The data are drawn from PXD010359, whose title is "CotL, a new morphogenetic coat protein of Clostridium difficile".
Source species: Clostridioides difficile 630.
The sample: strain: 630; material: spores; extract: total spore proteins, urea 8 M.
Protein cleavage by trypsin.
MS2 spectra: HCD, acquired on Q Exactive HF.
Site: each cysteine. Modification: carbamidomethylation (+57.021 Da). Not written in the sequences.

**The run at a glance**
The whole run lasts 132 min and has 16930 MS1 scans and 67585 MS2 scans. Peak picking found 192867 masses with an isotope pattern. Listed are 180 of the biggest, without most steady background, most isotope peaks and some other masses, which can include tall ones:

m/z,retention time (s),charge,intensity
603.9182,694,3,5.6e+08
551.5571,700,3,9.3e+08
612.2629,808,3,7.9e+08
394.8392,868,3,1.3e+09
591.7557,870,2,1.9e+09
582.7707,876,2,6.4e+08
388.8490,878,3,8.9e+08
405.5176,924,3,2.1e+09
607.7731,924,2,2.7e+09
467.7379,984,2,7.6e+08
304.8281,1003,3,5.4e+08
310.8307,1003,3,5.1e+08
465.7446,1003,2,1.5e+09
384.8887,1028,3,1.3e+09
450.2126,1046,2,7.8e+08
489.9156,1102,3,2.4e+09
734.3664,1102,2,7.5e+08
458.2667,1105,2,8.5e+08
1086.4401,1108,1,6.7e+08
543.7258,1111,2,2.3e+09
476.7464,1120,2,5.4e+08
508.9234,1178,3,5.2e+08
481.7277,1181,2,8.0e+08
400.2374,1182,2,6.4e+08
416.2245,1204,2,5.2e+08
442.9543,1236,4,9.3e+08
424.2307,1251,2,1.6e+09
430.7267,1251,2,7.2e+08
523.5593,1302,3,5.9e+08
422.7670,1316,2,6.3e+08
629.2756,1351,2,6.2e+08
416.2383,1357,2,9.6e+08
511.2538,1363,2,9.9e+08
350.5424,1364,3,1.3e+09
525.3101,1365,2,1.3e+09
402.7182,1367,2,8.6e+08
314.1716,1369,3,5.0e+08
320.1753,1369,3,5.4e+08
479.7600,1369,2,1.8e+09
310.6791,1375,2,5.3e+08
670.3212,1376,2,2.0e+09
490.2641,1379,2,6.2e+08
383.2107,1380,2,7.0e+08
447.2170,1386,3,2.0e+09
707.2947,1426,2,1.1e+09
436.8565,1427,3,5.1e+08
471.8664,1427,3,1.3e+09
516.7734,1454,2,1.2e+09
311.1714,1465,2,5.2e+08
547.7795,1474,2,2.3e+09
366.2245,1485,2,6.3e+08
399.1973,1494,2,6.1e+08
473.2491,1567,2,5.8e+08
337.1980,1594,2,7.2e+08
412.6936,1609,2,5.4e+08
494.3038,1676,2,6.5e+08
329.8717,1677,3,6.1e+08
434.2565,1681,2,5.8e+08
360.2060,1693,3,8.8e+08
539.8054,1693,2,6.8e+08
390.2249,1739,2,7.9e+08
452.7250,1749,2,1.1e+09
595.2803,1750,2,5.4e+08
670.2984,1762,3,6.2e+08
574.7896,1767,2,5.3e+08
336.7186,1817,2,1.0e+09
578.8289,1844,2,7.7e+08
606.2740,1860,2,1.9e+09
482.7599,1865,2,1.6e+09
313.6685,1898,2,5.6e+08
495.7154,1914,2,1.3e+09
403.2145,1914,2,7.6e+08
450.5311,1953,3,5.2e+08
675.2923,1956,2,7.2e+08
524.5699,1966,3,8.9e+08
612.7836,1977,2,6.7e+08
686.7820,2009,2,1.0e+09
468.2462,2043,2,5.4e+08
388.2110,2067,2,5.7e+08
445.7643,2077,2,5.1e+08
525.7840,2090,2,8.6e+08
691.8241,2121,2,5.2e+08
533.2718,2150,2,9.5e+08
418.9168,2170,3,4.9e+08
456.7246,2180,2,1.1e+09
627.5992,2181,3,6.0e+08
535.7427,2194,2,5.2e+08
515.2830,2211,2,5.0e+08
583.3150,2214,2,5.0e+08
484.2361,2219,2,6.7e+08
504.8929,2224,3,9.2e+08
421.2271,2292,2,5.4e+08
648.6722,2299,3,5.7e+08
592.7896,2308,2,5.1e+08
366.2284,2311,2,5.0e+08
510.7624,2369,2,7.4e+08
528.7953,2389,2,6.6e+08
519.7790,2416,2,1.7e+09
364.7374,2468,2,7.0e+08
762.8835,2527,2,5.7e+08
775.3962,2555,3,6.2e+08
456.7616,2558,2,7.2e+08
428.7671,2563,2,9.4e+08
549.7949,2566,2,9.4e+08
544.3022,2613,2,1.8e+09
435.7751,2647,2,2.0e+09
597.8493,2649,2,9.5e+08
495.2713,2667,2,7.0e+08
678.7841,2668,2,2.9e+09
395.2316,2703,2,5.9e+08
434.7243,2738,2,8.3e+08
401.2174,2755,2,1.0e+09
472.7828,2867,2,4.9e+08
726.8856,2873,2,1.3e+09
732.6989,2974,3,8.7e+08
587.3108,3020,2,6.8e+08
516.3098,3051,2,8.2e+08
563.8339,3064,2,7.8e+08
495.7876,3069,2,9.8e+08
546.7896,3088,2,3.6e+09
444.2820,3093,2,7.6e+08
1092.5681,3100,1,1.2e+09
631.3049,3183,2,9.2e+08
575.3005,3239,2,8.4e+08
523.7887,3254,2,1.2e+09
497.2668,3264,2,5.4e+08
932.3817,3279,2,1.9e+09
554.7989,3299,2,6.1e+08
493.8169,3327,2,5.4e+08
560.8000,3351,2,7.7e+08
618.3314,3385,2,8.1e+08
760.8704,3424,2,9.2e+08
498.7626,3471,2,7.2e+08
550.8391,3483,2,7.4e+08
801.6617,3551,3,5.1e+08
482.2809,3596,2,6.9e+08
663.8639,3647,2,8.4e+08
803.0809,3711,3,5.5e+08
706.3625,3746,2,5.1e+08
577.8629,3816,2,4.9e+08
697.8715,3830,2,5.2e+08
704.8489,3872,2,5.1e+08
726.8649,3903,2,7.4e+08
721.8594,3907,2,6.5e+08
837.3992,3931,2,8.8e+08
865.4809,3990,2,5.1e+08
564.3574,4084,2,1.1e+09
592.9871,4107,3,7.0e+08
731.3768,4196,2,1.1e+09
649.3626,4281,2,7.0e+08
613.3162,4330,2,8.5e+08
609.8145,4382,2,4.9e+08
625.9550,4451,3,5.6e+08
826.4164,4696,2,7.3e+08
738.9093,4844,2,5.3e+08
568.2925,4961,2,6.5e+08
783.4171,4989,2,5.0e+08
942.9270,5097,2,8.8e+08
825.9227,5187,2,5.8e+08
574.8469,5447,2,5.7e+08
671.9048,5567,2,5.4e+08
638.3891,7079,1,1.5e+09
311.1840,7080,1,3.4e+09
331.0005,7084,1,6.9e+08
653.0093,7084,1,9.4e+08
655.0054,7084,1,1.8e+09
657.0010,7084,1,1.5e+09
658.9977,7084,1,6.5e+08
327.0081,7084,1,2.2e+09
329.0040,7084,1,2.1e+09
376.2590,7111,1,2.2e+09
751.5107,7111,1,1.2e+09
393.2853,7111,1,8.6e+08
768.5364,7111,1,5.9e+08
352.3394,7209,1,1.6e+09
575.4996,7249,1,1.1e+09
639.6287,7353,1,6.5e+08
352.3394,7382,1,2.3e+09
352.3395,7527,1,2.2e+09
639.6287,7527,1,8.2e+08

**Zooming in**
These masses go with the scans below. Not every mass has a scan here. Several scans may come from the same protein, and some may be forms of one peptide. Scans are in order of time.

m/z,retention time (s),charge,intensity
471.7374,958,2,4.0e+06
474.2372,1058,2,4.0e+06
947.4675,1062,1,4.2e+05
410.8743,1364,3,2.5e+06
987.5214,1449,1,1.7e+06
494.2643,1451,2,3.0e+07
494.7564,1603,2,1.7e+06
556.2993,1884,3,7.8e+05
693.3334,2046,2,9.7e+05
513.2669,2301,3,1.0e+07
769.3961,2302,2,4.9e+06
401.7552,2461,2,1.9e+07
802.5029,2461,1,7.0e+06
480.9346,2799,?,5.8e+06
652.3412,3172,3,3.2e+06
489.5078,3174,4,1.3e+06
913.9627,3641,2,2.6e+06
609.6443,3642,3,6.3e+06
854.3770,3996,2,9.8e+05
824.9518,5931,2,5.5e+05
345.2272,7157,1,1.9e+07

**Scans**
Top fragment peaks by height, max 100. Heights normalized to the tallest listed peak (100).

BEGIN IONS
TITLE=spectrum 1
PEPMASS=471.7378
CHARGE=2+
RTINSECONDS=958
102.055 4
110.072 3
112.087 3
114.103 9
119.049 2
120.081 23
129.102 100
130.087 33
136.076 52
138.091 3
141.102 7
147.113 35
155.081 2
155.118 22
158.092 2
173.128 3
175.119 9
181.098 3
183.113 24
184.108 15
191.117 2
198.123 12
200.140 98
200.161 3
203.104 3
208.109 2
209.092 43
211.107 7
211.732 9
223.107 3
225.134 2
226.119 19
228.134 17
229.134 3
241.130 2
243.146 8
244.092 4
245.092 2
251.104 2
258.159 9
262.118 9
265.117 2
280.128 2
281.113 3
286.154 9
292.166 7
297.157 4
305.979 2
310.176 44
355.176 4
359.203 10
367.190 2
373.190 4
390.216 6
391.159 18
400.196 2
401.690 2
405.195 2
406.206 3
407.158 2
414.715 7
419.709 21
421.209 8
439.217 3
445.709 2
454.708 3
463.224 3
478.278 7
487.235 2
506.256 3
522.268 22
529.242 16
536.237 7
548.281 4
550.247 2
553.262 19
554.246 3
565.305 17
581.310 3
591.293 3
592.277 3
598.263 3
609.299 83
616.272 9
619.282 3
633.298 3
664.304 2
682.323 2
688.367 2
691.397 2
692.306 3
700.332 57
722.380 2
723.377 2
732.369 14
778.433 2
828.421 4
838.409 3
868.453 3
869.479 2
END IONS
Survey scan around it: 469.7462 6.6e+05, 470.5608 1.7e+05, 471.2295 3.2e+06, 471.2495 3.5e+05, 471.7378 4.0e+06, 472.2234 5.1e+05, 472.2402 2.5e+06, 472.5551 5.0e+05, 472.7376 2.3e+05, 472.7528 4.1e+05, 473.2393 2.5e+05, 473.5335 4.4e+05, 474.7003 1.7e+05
Match: NKFNEYK
How sure: very strong
Source protein: Transcriptional regulator, TPR family (CD630_36680, Q181S0)
What each peak is: 102.055 Imm-E, 120.081 Imm-F, 129.102 y1-H2O, 130.087 y1-NH3, 136.076 Imm-Y, 147.113 y1, 225.134 b2-H2O, 226.119 b2-NH3, 243.146 b2, 292.166 y2-H2O, 310.176 y2, 373.190 b3-NH3, 390.216 b3, 391.159 FNE internal, 406.206 y6-NH3++, 407.158 NEY internal, 414.715 y6++, 421.209 y3-H2O, 439.217 y3, 463.224 parent-NH3++, 487.235 b4-NH3, 536.237 y4-NH3, 553.262 y4, 616.272 b5-NH3, 633.298 b5, 682.323 y5-H2O, 700.332 y5, 828.421 y6

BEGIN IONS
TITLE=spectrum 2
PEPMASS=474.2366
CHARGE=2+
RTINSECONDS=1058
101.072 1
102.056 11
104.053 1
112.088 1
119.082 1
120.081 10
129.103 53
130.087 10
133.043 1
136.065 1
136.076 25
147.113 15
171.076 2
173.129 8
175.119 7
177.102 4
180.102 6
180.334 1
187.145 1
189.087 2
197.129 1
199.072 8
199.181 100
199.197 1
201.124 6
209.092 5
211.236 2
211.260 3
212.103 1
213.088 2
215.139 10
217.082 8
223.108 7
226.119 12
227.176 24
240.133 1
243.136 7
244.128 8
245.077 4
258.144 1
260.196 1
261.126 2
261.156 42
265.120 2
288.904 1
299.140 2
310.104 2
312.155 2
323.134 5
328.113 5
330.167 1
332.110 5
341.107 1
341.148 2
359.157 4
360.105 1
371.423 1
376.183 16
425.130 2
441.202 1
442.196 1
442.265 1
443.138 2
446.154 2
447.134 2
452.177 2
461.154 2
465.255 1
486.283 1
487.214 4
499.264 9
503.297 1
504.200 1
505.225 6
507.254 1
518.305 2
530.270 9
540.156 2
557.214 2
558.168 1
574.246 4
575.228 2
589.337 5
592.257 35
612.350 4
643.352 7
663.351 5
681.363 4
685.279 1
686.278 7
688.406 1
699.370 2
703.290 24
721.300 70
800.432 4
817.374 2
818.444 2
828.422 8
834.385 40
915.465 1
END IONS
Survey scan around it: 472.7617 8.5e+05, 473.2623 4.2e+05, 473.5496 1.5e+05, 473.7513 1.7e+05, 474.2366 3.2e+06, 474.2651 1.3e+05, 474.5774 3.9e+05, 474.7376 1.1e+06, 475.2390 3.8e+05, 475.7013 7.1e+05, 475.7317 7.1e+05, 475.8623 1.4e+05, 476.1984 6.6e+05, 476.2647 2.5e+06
Match: ILESEDNK
How sure: very strong
Source protein: Transcriptional regulator, TPR family (CD630_36680, Q181S0)
What each peak is: 102.056 Imm-E, 129.103 y1-H2O, 130.087 y1-NH3, 147.113 y1, 189.087 ES-CO internal, 199.072 ES-H2O internal, 199.181 a2, 215.139 LE-CO internal, 217.082 ES internal, 227.176 b2, 243.136 LE internal, 244.128 y2-NH3, 245.077 ED internal, 261.156 y2, 312.155 LES-H2O internal, 330.167 LES internal, 332.110 SED internal, 359.157 y3-NH3, 376.183 y3, 446.154 SEDN internal, 461.154 ESED internal, 487.214 y4-H2O, 505.225 y4, 574.246 y5-H2O, 575.228 y5-NH3, 592.257 y5, 703.290 y6-H2O, 721.300 y6, 834.385 y7

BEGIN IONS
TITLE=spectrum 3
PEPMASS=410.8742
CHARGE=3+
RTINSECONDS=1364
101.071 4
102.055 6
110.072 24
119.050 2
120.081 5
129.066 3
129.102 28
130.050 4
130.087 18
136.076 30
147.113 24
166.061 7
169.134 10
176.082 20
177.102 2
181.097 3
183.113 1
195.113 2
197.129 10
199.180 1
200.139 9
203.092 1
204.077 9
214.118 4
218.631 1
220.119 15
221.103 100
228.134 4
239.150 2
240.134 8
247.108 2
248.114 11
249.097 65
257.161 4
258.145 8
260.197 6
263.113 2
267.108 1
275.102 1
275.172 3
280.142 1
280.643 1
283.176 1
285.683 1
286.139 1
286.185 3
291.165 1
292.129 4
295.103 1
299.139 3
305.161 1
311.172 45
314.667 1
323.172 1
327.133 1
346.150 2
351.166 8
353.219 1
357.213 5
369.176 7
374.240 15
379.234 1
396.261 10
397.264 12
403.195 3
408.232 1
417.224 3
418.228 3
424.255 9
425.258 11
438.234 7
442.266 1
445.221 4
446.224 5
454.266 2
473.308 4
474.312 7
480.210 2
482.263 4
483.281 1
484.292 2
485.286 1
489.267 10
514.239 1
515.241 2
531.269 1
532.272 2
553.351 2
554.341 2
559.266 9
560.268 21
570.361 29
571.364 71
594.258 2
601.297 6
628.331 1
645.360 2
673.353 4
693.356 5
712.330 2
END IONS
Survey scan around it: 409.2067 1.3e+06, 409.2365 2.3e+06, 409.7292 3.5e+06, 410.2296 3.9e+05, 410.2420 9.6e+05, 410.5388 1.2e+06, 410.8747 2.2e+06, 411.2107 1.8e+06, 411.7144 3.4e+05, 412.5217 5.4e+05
Match: EKELEYYQK with an M+1 precursor
How sure: strong
Source protein: Transcriptional regulator, TPR family (CD630_36680, Q181S0)
What each peak is: 101.071 Imm-Q, 102.055 a1, 129.102 y1-H2O, 130.087 y1-NH3, 136.076 Imm-Y, 147.113 y1, 240.134 b2-H2O, 257.161 y2-H2O, 258.145 b2, 275.172 y2, 369.176 b3-H2O, 438.234 y3, 482.263 b4-H2O, 601.297 y4, 712.330 y5-H2O

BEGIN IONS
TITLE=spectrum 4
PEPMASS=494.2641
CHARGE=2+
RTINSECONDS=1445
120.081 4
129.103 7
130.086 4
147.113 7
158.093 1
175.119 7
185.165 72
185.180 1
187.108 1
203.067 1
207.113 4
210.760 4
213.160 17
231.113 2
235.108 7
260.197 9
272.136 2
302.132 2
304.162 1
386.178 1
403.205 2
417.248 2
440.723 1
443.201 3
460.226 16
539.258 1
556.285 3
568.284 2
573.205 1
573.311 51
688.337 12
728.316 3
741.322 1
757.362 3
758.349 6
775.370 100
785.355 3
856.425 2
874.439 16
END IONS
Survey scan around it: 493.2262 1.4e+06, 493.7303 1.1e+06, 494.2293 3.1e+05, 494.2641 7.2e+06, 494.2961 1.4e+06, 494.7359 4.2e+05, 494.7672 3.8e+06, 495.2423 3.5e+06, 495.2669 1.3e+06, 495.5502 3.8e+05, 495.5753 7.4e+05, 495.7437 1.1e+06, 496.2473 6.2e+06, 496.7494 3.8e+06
Match: IVSDLGNNR
How sure: very strong
Source protein: Transcriptional regulator, TPR family (CD630_36680, Q181S0)
What each peak is: 158.093 y1-NH3, 175.119 y1, 185.165 a2, 187.108 VS internal, 203.067 SD internal, 213.160 b2, 272.136 y2-NH3, 302.132 VSD internal, 386.178 y3-NH3, 403.205 y3, 443.201 y4-NH3, 460.226 y4, 556.285 y5-NH3, 573.311 y5, 688.337 y6, 757.362 y7-H2O, 758.349 y7-NH3, 775.370 y7, 856.425 y8-H2O, 874.439 y8

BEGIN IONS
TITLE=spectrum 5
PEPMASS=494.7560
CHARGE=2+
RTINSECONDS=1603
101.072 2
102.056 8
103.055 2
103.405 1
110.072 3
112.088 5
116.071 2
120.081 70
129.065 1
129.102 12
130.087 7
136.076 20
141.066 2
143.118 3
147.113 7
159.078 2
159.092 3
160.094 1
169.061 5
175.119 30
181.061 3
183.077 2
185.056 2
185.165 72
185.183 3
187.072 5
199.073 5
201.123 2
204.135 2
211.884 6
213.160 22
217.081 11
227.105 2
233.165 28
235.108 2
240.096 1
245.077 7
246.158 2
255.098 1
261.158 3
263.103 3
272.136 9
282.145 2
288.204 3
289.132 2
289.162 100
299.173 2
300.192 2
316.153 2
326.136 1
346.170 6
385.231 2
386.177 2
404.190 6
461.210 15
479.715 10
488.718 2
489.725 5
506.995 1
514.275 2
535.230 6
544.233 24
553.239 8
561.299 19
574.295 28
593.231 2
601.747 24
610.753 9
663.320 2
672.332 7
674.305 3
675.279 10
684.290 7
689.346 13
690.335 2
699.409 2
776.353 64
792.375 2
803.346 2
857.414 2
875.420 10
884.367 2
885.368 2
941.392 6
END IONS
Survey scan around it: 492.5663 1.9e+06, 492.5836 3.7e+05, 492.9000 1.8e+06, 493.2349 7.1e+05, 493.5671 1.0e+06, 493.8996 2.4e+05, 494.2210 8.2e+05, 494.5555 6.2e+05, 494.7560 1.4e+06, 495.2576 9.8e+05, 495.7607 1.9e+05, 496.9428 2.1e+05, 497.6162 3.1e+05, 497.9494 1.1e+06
Compared with scan 4, the neutral mass is about 0.98 Da heavier. Recurring here: scan 4's b2 and y1. Shifted by that mass: that scan's y3 to 404.190, y4 to 461.210, y5 to 574.295, y7 to 776.353, y8 to 875.420.
Match: IVSDLGN(+0.98)NR
How sure: very strong
Source protein: Transcriptional regulator, TPR family (CD630_36680, Q181S0)
What each peak is: 112.088 Imm-R-NH3, 175.119 y1, 185.165 a2, 213.160 b2, 272.136 y2-NH3, 289.162 y2, 300.192 b3, 316.153 SDL internal, 386.177 y3-H2O, 404.190 y3, 461.210 y4, 574.295 y5, 776.353 y7, 857.414 y8-H2O, 875.420 y8

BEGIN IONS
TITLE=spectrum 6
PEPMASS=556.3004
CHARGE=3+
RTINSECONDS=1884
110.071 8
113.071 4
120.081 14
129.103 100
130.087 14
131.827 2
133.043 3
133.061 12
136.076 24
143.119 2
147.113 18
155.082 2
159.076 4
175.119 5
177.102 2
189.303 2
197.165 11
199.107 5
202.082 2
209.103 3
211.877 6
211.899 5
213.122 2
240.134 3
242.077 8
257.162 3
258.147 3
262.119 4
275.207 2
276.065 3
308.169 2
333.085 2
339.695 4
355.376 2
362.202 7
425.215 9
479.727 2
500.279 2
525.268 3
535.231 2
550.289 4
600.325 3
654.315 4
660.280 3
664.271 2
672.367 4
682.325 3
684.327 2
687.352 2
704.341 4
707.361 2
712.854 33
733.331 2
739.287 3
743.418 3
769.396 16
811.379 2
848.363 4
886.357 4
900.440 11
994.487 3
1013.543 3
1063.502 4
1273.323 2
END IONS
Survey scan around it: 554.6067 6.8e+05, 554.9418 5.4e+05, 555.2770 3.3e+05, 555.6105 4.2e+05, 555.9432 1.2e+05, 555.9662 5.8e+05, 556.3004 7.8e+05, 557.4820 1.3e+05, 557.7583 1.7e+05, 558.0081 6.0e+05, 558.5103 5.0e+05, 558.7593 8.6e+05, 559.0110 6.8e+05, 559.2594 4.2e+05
Match: KIGETDRVLEYSQK with an M+1 precursor
How sure: strong
Source protein: Transcriptional regulator, TPR family (CD630_36680, Q181S0)
What each peak is: 129.103 y1-H2O, 130.087 y1-NH3, 136.076 Imm-Y, 147.113 y1, 257.162 y2-H2O, 258.147 y2-NH3, 362.202 y3, 425.215 y7-NH3++, 525.268 y4, 550.289 parent-NH3+++, 654.315 y5, 687.352 b12-H2O++, 704.341 y12-NH3++, 712.854 y12++, 769.396 y13++

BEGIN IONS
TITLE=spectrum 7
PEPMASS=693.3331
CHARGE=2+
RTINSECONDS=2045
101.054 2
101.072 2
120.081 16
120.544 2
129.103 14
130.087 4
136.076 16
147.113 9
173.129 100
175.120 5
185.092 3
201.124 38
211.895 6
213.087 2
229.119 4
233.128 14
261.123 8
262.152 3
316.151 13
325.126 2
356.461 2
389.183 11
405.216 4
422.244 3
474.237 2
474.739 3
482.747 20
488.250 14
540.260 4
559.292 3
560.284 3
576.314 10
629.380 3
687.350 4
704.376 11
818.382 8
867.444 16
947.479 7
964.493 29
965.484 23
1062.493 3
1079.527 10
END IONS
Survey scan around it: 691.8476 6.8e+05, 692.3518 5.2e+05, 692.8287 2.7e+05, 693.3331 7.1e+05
Match: none found

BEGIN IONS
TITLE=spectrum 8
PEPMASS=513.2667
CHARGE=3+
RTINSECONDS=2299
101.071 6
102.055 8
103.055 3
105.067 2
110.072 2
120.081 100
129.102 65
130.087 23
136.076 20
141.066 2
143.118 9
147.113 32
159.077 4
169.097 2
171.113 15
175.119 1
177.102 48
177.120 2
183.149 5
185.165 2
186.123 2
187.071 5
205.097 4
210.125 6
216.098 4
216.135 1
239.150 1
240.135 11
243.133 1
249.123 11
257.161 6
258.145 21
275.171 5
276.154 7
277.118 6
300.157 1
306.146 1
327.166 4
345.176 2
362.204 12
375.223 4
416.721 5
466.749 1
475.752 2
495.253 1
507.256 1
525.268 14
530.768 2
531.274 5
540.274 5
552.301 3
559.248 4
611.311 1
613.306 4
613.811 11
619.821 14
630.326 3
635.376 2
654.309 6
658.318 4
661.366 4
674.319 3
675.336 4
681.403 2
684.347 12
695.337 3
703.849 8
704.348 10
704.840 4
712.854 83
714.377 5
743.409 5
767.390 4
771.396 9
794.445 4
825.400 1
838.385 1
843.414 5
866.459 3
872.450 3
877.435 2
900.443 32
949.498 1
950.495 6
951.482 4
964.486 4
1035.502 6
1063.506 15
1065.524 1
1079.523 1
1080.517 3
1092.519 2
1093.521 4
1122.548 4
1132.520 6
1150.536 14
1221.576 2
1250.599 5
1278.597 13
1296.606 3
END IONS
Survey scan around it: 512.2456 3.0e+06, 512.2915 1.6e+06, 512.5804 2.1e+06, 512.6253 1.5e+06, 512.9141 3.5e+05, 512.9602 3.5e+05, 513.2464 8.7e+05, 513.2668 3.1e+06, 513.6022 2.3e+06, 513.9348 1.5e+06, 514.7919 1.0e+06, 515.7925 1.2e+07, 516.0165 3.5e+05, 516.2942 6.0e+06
Match: IGETDRVLEYSQK
How sure: very strong
Source protein: Transcriptional regulator, TPR family (CD630_36680, Q181S0)
What each peak is: 101.071 Imm-Q, 102.055 Imm-E, 129.102 y1-H2O, 130.087 y1-NH3, 136.076 Imm-Y, 143.118 a2, 147.113 y1, 171.113 b2, 257.161 y2-H2O, 258.145 y2-NH3, 275.171 y2, 300.157 b3, 345.176 y3-NH3, 362.204 y3, 507.256 y4-H2O, 525.268 y4, 611.311 y10-NH3++, 619.821 y10++, 654.309 y5, 675.336 y11-H2O++, 684.347 y11++, 703.849 y12-H2O++, 704.348 y12-NH3++, 712.854 y12++, 743.409 a7, 767.390 y6, 771.396 b7, 866.459 y7

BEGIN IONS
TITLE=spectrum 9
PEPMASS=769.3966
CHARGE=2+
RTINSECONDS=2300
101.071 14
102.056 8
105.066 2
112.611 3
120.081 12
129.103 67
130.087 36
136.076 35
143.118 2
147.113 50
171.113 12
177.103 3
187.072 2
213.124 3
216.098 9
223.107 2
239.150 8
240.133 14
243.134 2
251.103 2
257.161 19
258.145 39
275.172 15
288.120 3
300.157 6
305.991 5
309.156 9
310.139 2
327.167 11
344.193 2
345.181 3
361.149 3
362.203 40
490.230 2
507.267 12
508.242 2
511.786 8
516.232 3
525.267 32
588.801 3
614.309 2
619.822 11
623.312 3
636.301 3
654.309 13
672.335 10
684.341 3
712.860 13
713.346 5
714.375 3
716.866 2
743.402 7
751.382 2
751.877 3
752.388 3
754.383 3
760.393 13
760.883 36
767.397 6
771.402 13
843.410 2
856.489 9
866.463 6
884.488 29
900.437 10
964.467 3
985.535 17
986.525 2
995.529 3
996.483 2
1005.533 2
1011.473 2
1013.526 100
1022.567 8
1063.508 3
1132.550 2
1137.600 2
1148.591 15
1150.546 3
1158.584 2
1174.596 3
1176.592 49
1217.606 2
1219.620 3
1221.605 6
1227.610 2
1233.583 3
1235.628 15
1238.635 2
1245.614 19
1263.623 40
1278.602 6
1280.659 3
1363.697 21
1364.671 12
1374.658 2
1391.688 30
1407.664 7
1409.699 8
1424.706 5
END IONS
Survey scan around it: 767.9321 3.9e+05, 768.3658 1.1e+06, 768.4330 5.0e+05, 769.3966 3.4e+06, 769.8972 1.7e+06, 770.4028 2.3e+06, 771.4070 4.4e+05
Same neutral mass as scan 8, in a different charge state and at about the same time. Recurring here: that scan's y3, y4, y5, y6, y7, y10++, y11++ and y12++.
Match: IGETDRVLEYSQK
How sure: very strong
Source protein: Transcriptional regulator, TPR family (CD630_36680, Q181S0)
What each peak is: 101.071 Imm-Q, 102.056 Imm-E, 129.103 y1-H2O, 130.087 y1-NH3, 136.076 Imm-Y, 143.118 a2, 147.113 y1, 171.113 b2, 187.072 GE internal, 216.098 SQ internal, 223.107 YS-CO internal, 243.134 LE internal, 251.103 YS internal, 257.161 y2-H2O, 258.145 y2-NH3, 275.172 y2, 288.120 GET internal, 300.157 b3, 344.193 y3-H2O, 345.181 y3-NH3, 362.203 y3, 507.267 b9++, 508.242 y4-NH3, 511.786 y8++, 516.232 b5, 525.267 y4, 588.801 b10++, 619.822 y10++, 623.312 b11-H2O++, 636.301 y5-H2O, 654.309 y5, 672.335 b6, 684.341 y11++, 712.860 y12++, 743.402 a7, 754.383 b7-NH3, 760.393 parent-H2O++, 760.883 parent-NH3++, 767.397 y6, 771.402 b7, 856.489 a8, 866.463 y7, 884.488 b8, 985.535 a9, 995.529 b9-H2O, 1005.533 y8-NH3, 1013.526 b9, 1022.567 y8, 1137.600 y9, 1148.591 a10, 1158.584 b10-H2O, 1176.592 b10, 1221.605 y10-NH3, 1235.628 a11, 1238.635 y10, 1245.614 b11-H2O, 1263.623 b11, 1363.697 a12, 1374.658 b12-NH3, 1391.688 b12, 1407.664 y12-NH3, 1424.706 y12

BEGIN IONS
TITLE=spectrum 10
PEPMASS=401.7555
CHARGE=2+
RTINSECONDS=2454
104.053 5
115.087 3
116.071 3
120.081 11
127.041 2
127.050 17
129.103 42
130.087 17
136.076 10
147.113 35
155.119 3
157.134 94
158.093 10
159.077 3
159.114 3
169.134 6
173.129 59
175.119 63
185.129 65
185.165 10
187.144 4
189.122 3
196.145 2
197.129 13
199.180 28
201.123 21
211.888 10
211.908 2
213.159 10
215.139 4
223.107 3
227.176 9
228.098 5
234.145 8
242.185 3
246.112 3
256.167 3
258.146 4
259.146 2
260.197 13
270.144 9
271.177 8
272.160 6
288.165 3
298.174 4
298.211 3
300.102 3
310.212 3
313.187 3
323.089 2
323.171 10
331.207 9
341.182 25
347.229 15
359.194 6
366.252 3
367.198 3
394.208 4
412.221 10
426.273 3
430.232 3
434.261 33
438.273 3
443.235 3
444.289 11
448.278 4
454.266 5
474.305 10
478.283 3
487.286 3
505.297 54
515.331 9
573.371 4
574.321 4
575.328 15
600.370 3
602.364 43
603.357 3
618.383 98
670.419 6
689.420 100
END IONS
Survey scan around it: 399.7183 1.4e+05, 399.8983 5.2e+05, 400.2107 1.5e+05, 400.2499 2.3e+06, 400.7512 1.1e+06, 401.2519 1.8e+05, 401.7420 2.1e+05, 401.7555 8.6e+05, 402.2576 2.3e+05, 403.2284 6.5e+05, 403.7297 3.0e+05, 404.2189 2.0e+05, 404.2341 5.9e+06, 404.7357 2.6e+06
Match: IALASSIK
How sure: very strong
Source protein: Transcriptional regulator, TPR family (CD630_36680, Q181S0)
What each peak is: 129.103 y1-H2O, 130.087 y1-NH3, 147.113 y1, 157.134 a2, 159.077 AS internal, 173.129 SI-CO internal, 185.129 b2, 201.123 SI internal, 242.185 y2-H2O, 256.167 ALA internal, 260.197 y2, 272.160 LAS internal, 298.211 b3, 347.229 y3, 359.194 LASS internal, 434.261 y4, 438.273 b5-H2O, 487.286 y5-H2O, 505.297 y5, 600.370 y6-H2O, 618.383 y6, 689.420 y7

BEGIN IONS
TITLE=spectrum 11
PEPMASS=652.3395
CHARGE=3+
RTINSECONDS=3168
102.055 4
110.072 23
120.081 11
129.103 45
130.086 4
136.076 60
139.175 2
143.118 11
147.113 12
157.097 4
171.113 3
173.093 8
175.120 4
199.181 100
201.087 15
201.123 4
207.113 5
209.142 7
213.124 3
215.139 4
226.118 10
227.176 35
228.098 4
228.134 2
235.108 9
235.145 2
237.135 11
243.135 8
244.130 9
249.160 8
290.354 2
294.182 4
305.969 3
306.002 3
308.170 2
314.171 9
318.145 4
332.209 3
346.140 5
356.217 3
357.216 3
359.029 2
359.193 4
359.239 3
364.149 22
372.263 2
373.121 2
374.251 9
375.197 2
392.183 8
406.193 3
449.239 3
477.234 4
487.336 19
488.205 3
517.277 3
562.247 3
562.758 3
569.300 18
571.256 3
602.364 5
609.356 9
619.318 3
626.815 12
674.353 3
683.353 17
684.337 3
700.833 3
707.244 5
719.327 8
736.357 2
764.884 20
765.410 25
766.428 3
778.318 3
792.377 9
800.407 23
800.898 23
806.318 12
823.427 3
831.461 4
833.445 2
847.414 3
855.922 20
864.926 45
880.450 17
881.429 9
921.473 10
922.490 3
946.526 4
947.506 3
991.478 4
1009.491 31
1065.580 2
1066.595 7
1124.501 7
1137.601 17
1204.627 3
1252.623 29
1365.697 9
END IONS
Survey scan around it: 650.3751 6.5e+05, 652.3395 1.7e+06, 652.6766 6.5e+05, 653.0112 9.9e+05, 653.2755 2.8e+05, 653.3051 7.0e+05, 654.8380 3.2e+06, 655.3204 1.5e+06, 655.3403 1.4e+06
Match: IIEAYIDKEDYDLARK
How sure: very strong
Source protein: Transcriptional regulator, TPR family (CD630_36680, Q181S0)
What each peak is: 102.055 Imm-E, 129.103 y1-H2O, 130.086 y1-NH3, 136.076 Imm-Y, 147.113 y1, 173.093 EA-CO internal, 199.181 a2, 201.087 EA internal, 207.113 AY-CO internal, 215.139 IE-CO internal, 227.176 b2, 235.108 AY internal, 243.135 IE internal, 244.130 DK internal, 314.171 IEA internal, 346.140 EAY-H2O internal, 356.217 b3, 357.216 IDK internal, 364.149 EAY internal, 374.251 y3, 392.183 YID internal, 477.234 IEAY internal, 487.336 y4, 569.300 y9++, 602.364 y5, 626.815 y10++, 674.353 y11-H2O++, 683.353 y11++, 764.884 y12++, 765.410 y6, 800.407 y13++, 855.922 y14-H2O++, 864.926 y14++, 880.450 y7, 921.473 y15++, 946.526 b8, 991.478 y8-H2O, 1009.491 y8, 1137.601 y9, 1252.623 y10, 1365.697 y11

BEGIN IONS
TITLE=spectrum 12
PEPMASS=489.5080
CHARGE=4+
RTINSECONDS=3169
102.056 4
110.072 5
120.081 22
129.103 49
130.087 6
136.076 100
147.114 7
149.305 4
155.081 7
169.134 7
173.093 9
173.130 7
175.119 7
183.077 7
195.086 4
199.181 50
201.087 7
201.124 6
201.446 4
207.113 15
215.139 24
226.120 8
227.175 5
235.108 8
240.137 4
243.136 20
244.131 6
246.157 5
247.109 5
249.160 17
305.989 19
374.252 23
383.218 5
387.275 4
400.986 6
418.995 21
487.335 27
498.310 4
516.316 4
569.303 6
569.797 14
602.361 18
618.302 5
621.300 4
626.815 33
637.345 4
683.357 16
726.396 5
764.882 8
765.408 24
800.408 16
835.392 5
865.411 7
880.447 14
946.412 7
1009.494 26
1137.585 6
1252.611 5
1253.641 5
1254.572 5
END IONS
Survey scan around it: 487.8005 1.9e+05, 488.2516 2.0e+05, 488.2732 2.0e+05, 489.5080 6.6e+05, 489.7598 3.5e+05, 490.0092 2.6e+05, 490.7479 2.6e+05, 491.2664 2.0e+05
The same neutral mass as scan 11, in a different charge state and at about the same time. Recurring here: that scan's y8, y9, y9++, y10, y10++, y11++, y12++ and y13++.
Match: IIEAYIDKEDYDLARK
How sure: very strong
Source protein: Transcriptional regulator, TPR family (CD630_36680, Q181S0)
What each peak is: 102.056 Imm-E, 129.103 y1-H2O, 130.087 y1-NH3, 136.076 Imm-Y, 147.114 y1, 173.093 EA-CO internal, 183.077 EA-H2O internal, 199.181 a2, 201.087 EA internal, 207.113 AY-CO internal, 215.139 IE-CO internal, 227.175 b2, 235.108 AY internal, 243.136 IE internal, 244.131 DK internal, 374.252 y3, 383.218 y6++, 487.335 y4, 569.303 y9++, 602.361 y5, 618.302 y10-NH3++, 626.815 y10++, 683.357 y11++, 764.882 y12++, 800.408 y13++, 880.447 y7, 1009.494 y8, 1137.585 y9, 1252.611 y10

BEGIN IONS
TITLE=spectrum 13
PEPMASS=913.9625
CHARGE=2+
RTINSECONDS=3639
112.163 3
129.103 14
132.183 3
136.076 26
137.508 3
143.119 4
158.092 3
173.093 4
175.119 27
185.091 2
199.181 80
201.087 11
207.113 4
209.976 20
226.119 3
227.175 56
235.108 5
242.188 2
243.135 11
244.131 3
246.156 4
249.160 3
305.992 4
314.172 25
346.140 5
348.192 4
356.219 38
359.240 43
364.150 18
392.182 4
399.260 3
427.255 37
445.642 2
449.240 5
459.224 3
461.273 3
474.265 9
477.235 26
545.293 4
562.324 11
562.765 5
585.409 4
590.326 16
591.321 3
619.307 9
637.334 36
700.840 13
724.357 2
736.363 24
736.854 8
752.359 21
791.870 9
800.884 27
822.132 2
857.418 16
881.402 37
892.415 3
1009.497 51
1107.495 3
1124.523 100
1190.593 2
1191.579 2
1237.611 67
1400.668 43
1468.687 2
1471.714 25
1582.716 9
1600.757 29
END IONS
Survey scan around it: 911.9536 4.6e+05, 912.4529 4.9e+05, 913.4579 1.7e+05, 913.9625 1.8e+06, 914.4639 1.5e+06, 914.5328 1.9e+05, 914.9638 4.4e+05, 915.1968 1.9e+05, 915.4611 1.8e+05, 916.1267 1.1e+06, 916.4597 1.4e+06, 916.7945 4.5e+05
Against scan 11, the neutral mass is about 128.09 Da lighter. The peaks in common include that scan's b2 and b3. Moved by the same mass: that scan's y4 to 359.240 (y3 here), y6 to 637.334 (y5 here), y7 to 752.359 (y6 here), y8 to 881.402 (y7 here), y9 to 1009.497 (y8 here).
Match: IIEAYIDKEDYDLAR
How sure: very strong
Source protein: Transcriptional regulator, TPR family (CD630_36680, Q181S0)
What each peak is: 136.076 Imm-Y, 158.092 y1-NH3, 173.093 EA-CO internal, 175.119 y1, 199.181 a2, 201.087 EA internal, 207.113 AY-CO internal, 227.175 b2, 235.108 AY internal, 243.135 IE internal, 244.131 DK internal, 246.156 y2, 314.172 IEA internal, 346.140 EAY-H2O internal, 348.192 AYI internal, 356.219 b3, 359.240 y3, 364.150 EAY internal, 392.182 YID internal, 399.260 a4, 427.255 b4, 474.265 y4, 477.235 IEAY internal, 562.324 a5, 562.765 y9++, 590.326 b5, 619.307 y10++, 637.334 y5, 700.840 y11++, 736.363 y12++, 752.359 y6, 791.870 y13-H2O++, 800.884 y13++, 857.418 y14++, 881.402 y7, 1009.497 y8, 1107.495 y9-NH3, 1124.523 y9, 1190.593 b10, 1237.611 y10, 1400.668 y11, 1468.687 b12, 1471.714 y12, 1600.757 y13

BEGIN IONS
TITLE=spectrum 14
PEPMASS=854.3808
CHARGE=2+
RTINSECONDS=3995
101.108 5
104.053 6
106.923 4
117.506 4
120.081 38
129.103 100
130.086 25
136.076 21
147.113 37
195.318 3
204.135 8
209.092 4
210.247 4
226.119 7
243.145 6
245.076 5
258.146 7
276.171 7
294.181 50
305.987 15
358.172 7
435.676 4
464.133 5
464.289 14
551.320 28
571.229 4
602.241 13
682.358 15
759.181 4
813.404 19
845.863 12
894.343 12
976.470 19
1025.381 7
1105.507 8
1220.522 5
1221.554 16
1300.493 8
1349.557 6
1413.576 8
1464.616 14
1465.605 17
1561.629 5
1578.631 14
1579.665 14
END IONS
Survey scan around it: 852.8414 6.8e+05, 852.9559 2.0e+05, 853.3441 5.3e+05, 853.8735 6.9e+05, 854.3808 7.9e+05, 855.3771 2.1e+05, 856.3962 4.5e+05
Match: KNDEDEYMMSGLFK with an M+1 precursor
How sure: strong
Source protein: Transcriptional regulator, TPR family (CD630_36680, Q181S0)
What each peak is: 101.108 a1, 104.053 Imm-M, 120.081 Imm-F, 129.103 y1-H2O, 130.086 y1-NH3, 136.076 Imm-Y, 147.113 y1, 226.119 b2-NH3, 243.145 b2, 245.076 DE internal, 258.146 SGL internal, 276.171 y2-H2O, 294.181 y2, 358.172 b3, 464.289 y4, 551.320 y5, 602.241 b5, 682.358 y6, 813.404 y7, 894.343 b7, 976.470 y8, 1025.381 b8, 1105.507 y9, 1220.522 y10, 1300.493 b11, 1349.557 y11, 1413.576 b12, 1464.616 y12, 1561.629 y13-NH3, 1578.631 y13

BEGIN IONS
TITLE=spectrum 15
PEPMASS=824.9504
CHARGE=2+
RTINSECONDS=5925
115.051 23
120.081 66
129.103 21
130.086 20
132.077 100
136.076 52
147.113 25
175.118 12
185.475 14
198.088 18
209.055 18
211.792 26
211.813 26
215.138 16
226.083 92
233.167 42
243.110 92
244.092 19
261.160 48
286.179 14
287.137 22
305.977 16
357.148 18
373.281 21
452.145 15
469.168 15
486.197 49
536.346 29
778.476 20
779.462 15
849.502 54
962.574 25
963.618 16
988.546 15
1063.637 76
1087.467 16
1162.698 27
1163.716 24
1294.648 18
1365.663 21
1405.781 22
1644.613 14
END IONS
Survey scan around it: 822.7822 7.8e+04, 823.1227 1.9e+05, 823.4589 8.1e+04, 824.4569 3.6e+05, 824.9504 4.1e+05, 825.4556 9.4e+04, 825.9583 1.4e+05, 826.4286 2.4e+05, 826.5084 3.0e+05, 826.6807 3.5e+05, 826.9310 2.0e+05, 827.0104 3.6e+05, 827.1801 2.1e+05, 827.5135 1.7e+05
Match: NQNEVTLAIEYLIK with an M+1 precursor
How sure: very strong
Source protein: Transcriptional regulator, TPR family (CD630_36680, Q181S0)
What each peak is: 129.103 y1-H2O, 130.086 y1-NH3, 136.076 Imm-Y, 147.113 y1, 215.138 TL internal, 226.083 b2-NH3, 243.110 b2, 244.092 NE internal, 357.148 b3, 373.281 y3, 469.168 b4-NH3, 486.197 b4, 536.346 y4, 778.476 y6, 849.502 y7, 962.574 y8, 1063.637 y9, 1162.698 y10, 1405.781 y12

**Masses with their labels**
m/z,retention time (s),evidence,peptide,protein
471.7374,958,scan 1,NKFNEYK,"Transcriptional regulator, TPR family (Q181S0)"
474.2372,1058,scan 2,ILESEDNK,"Transcriptional regulator, TPR family (Q181S0)"
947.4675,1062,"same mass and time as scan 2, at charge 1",ILESEDNK,"Transcriptional regulator, TPR family (Q181S0)"
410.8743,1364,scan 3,EKELEYYQK with an M+1 precursor,"Transcriptional regulator, TPR family (Q181S0)"
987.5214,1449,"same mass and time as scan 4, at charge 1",IVSDLGNNR,"Transcriptional regulator, TPR family (Q181S0)"
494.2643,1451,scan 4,IVSDLGNNR,"Transcriptional regulator, TPR family (Q181S0)"
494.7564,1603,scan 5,IVSDLGN(+0.98)NR,"Transcriptional regulator, TPR family (Q181S0)"
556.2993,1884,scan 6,KIGETDRVLEYSQK with an M+1 precursor,"Transcriptional regulator, TPR family (Q181S0)"
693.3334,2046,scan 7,no label,-
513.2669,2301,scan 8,IGETDRVLEYSQK,"Transcriptional regulator, TPR family (Q181S0)"
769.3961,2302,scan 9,IGETDRVLEYSQK,"Transcriptional regulator, TPR family (Q181S0)"
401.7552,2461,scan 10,IALASSIK,"Transcriptional regulator, TPR family (Q181S0)"
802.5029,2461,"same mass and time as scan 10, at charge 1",IALASSIK,"Transcriptional regulator, TPR family (Q181S0)"
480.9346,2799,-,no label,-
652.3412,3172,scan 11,IIEAYIDKEDYDLARK,"Transcriptional regulator, TPR family (Q181S0)"
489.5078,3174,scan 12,IIEAYIDKEDYDLARK,"Transcriptional regulator, TPR family (Q181S0)"
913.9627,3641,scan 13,IIEAYIDKEDYDLAR,"Transcriptional regulator, TPR family (Q181S0)"
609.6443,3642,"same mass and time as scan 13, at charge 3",IIEAYIDKEDYDLAR,"Transcriptional regulator, TPR family (Q181S0)"
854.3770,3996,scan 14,KNDEDEYMMSGLFK with an M+1 precursor,"Transcriptional regulator, TPR family (Q181S0)"
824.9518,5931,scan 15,NQNEVTLAIEYLIK with an M+1 precursor,"Transcriptional regulator, TPR family (Q181S0)"
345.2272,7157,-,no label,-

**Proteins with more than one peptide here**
- Scans 1, 2, 3, 4, 5, 6, 8, 9, 10, 11, 12, 13, 14 and 15: 11 peptides of Transcriptional regulator, TPR family (CD630_36680, Q181S0). These scans cover residues 265-272, 288-301, 307-336, 340-347, 350-356, 367-380, 384-392 and 411-419 of its 430 residues.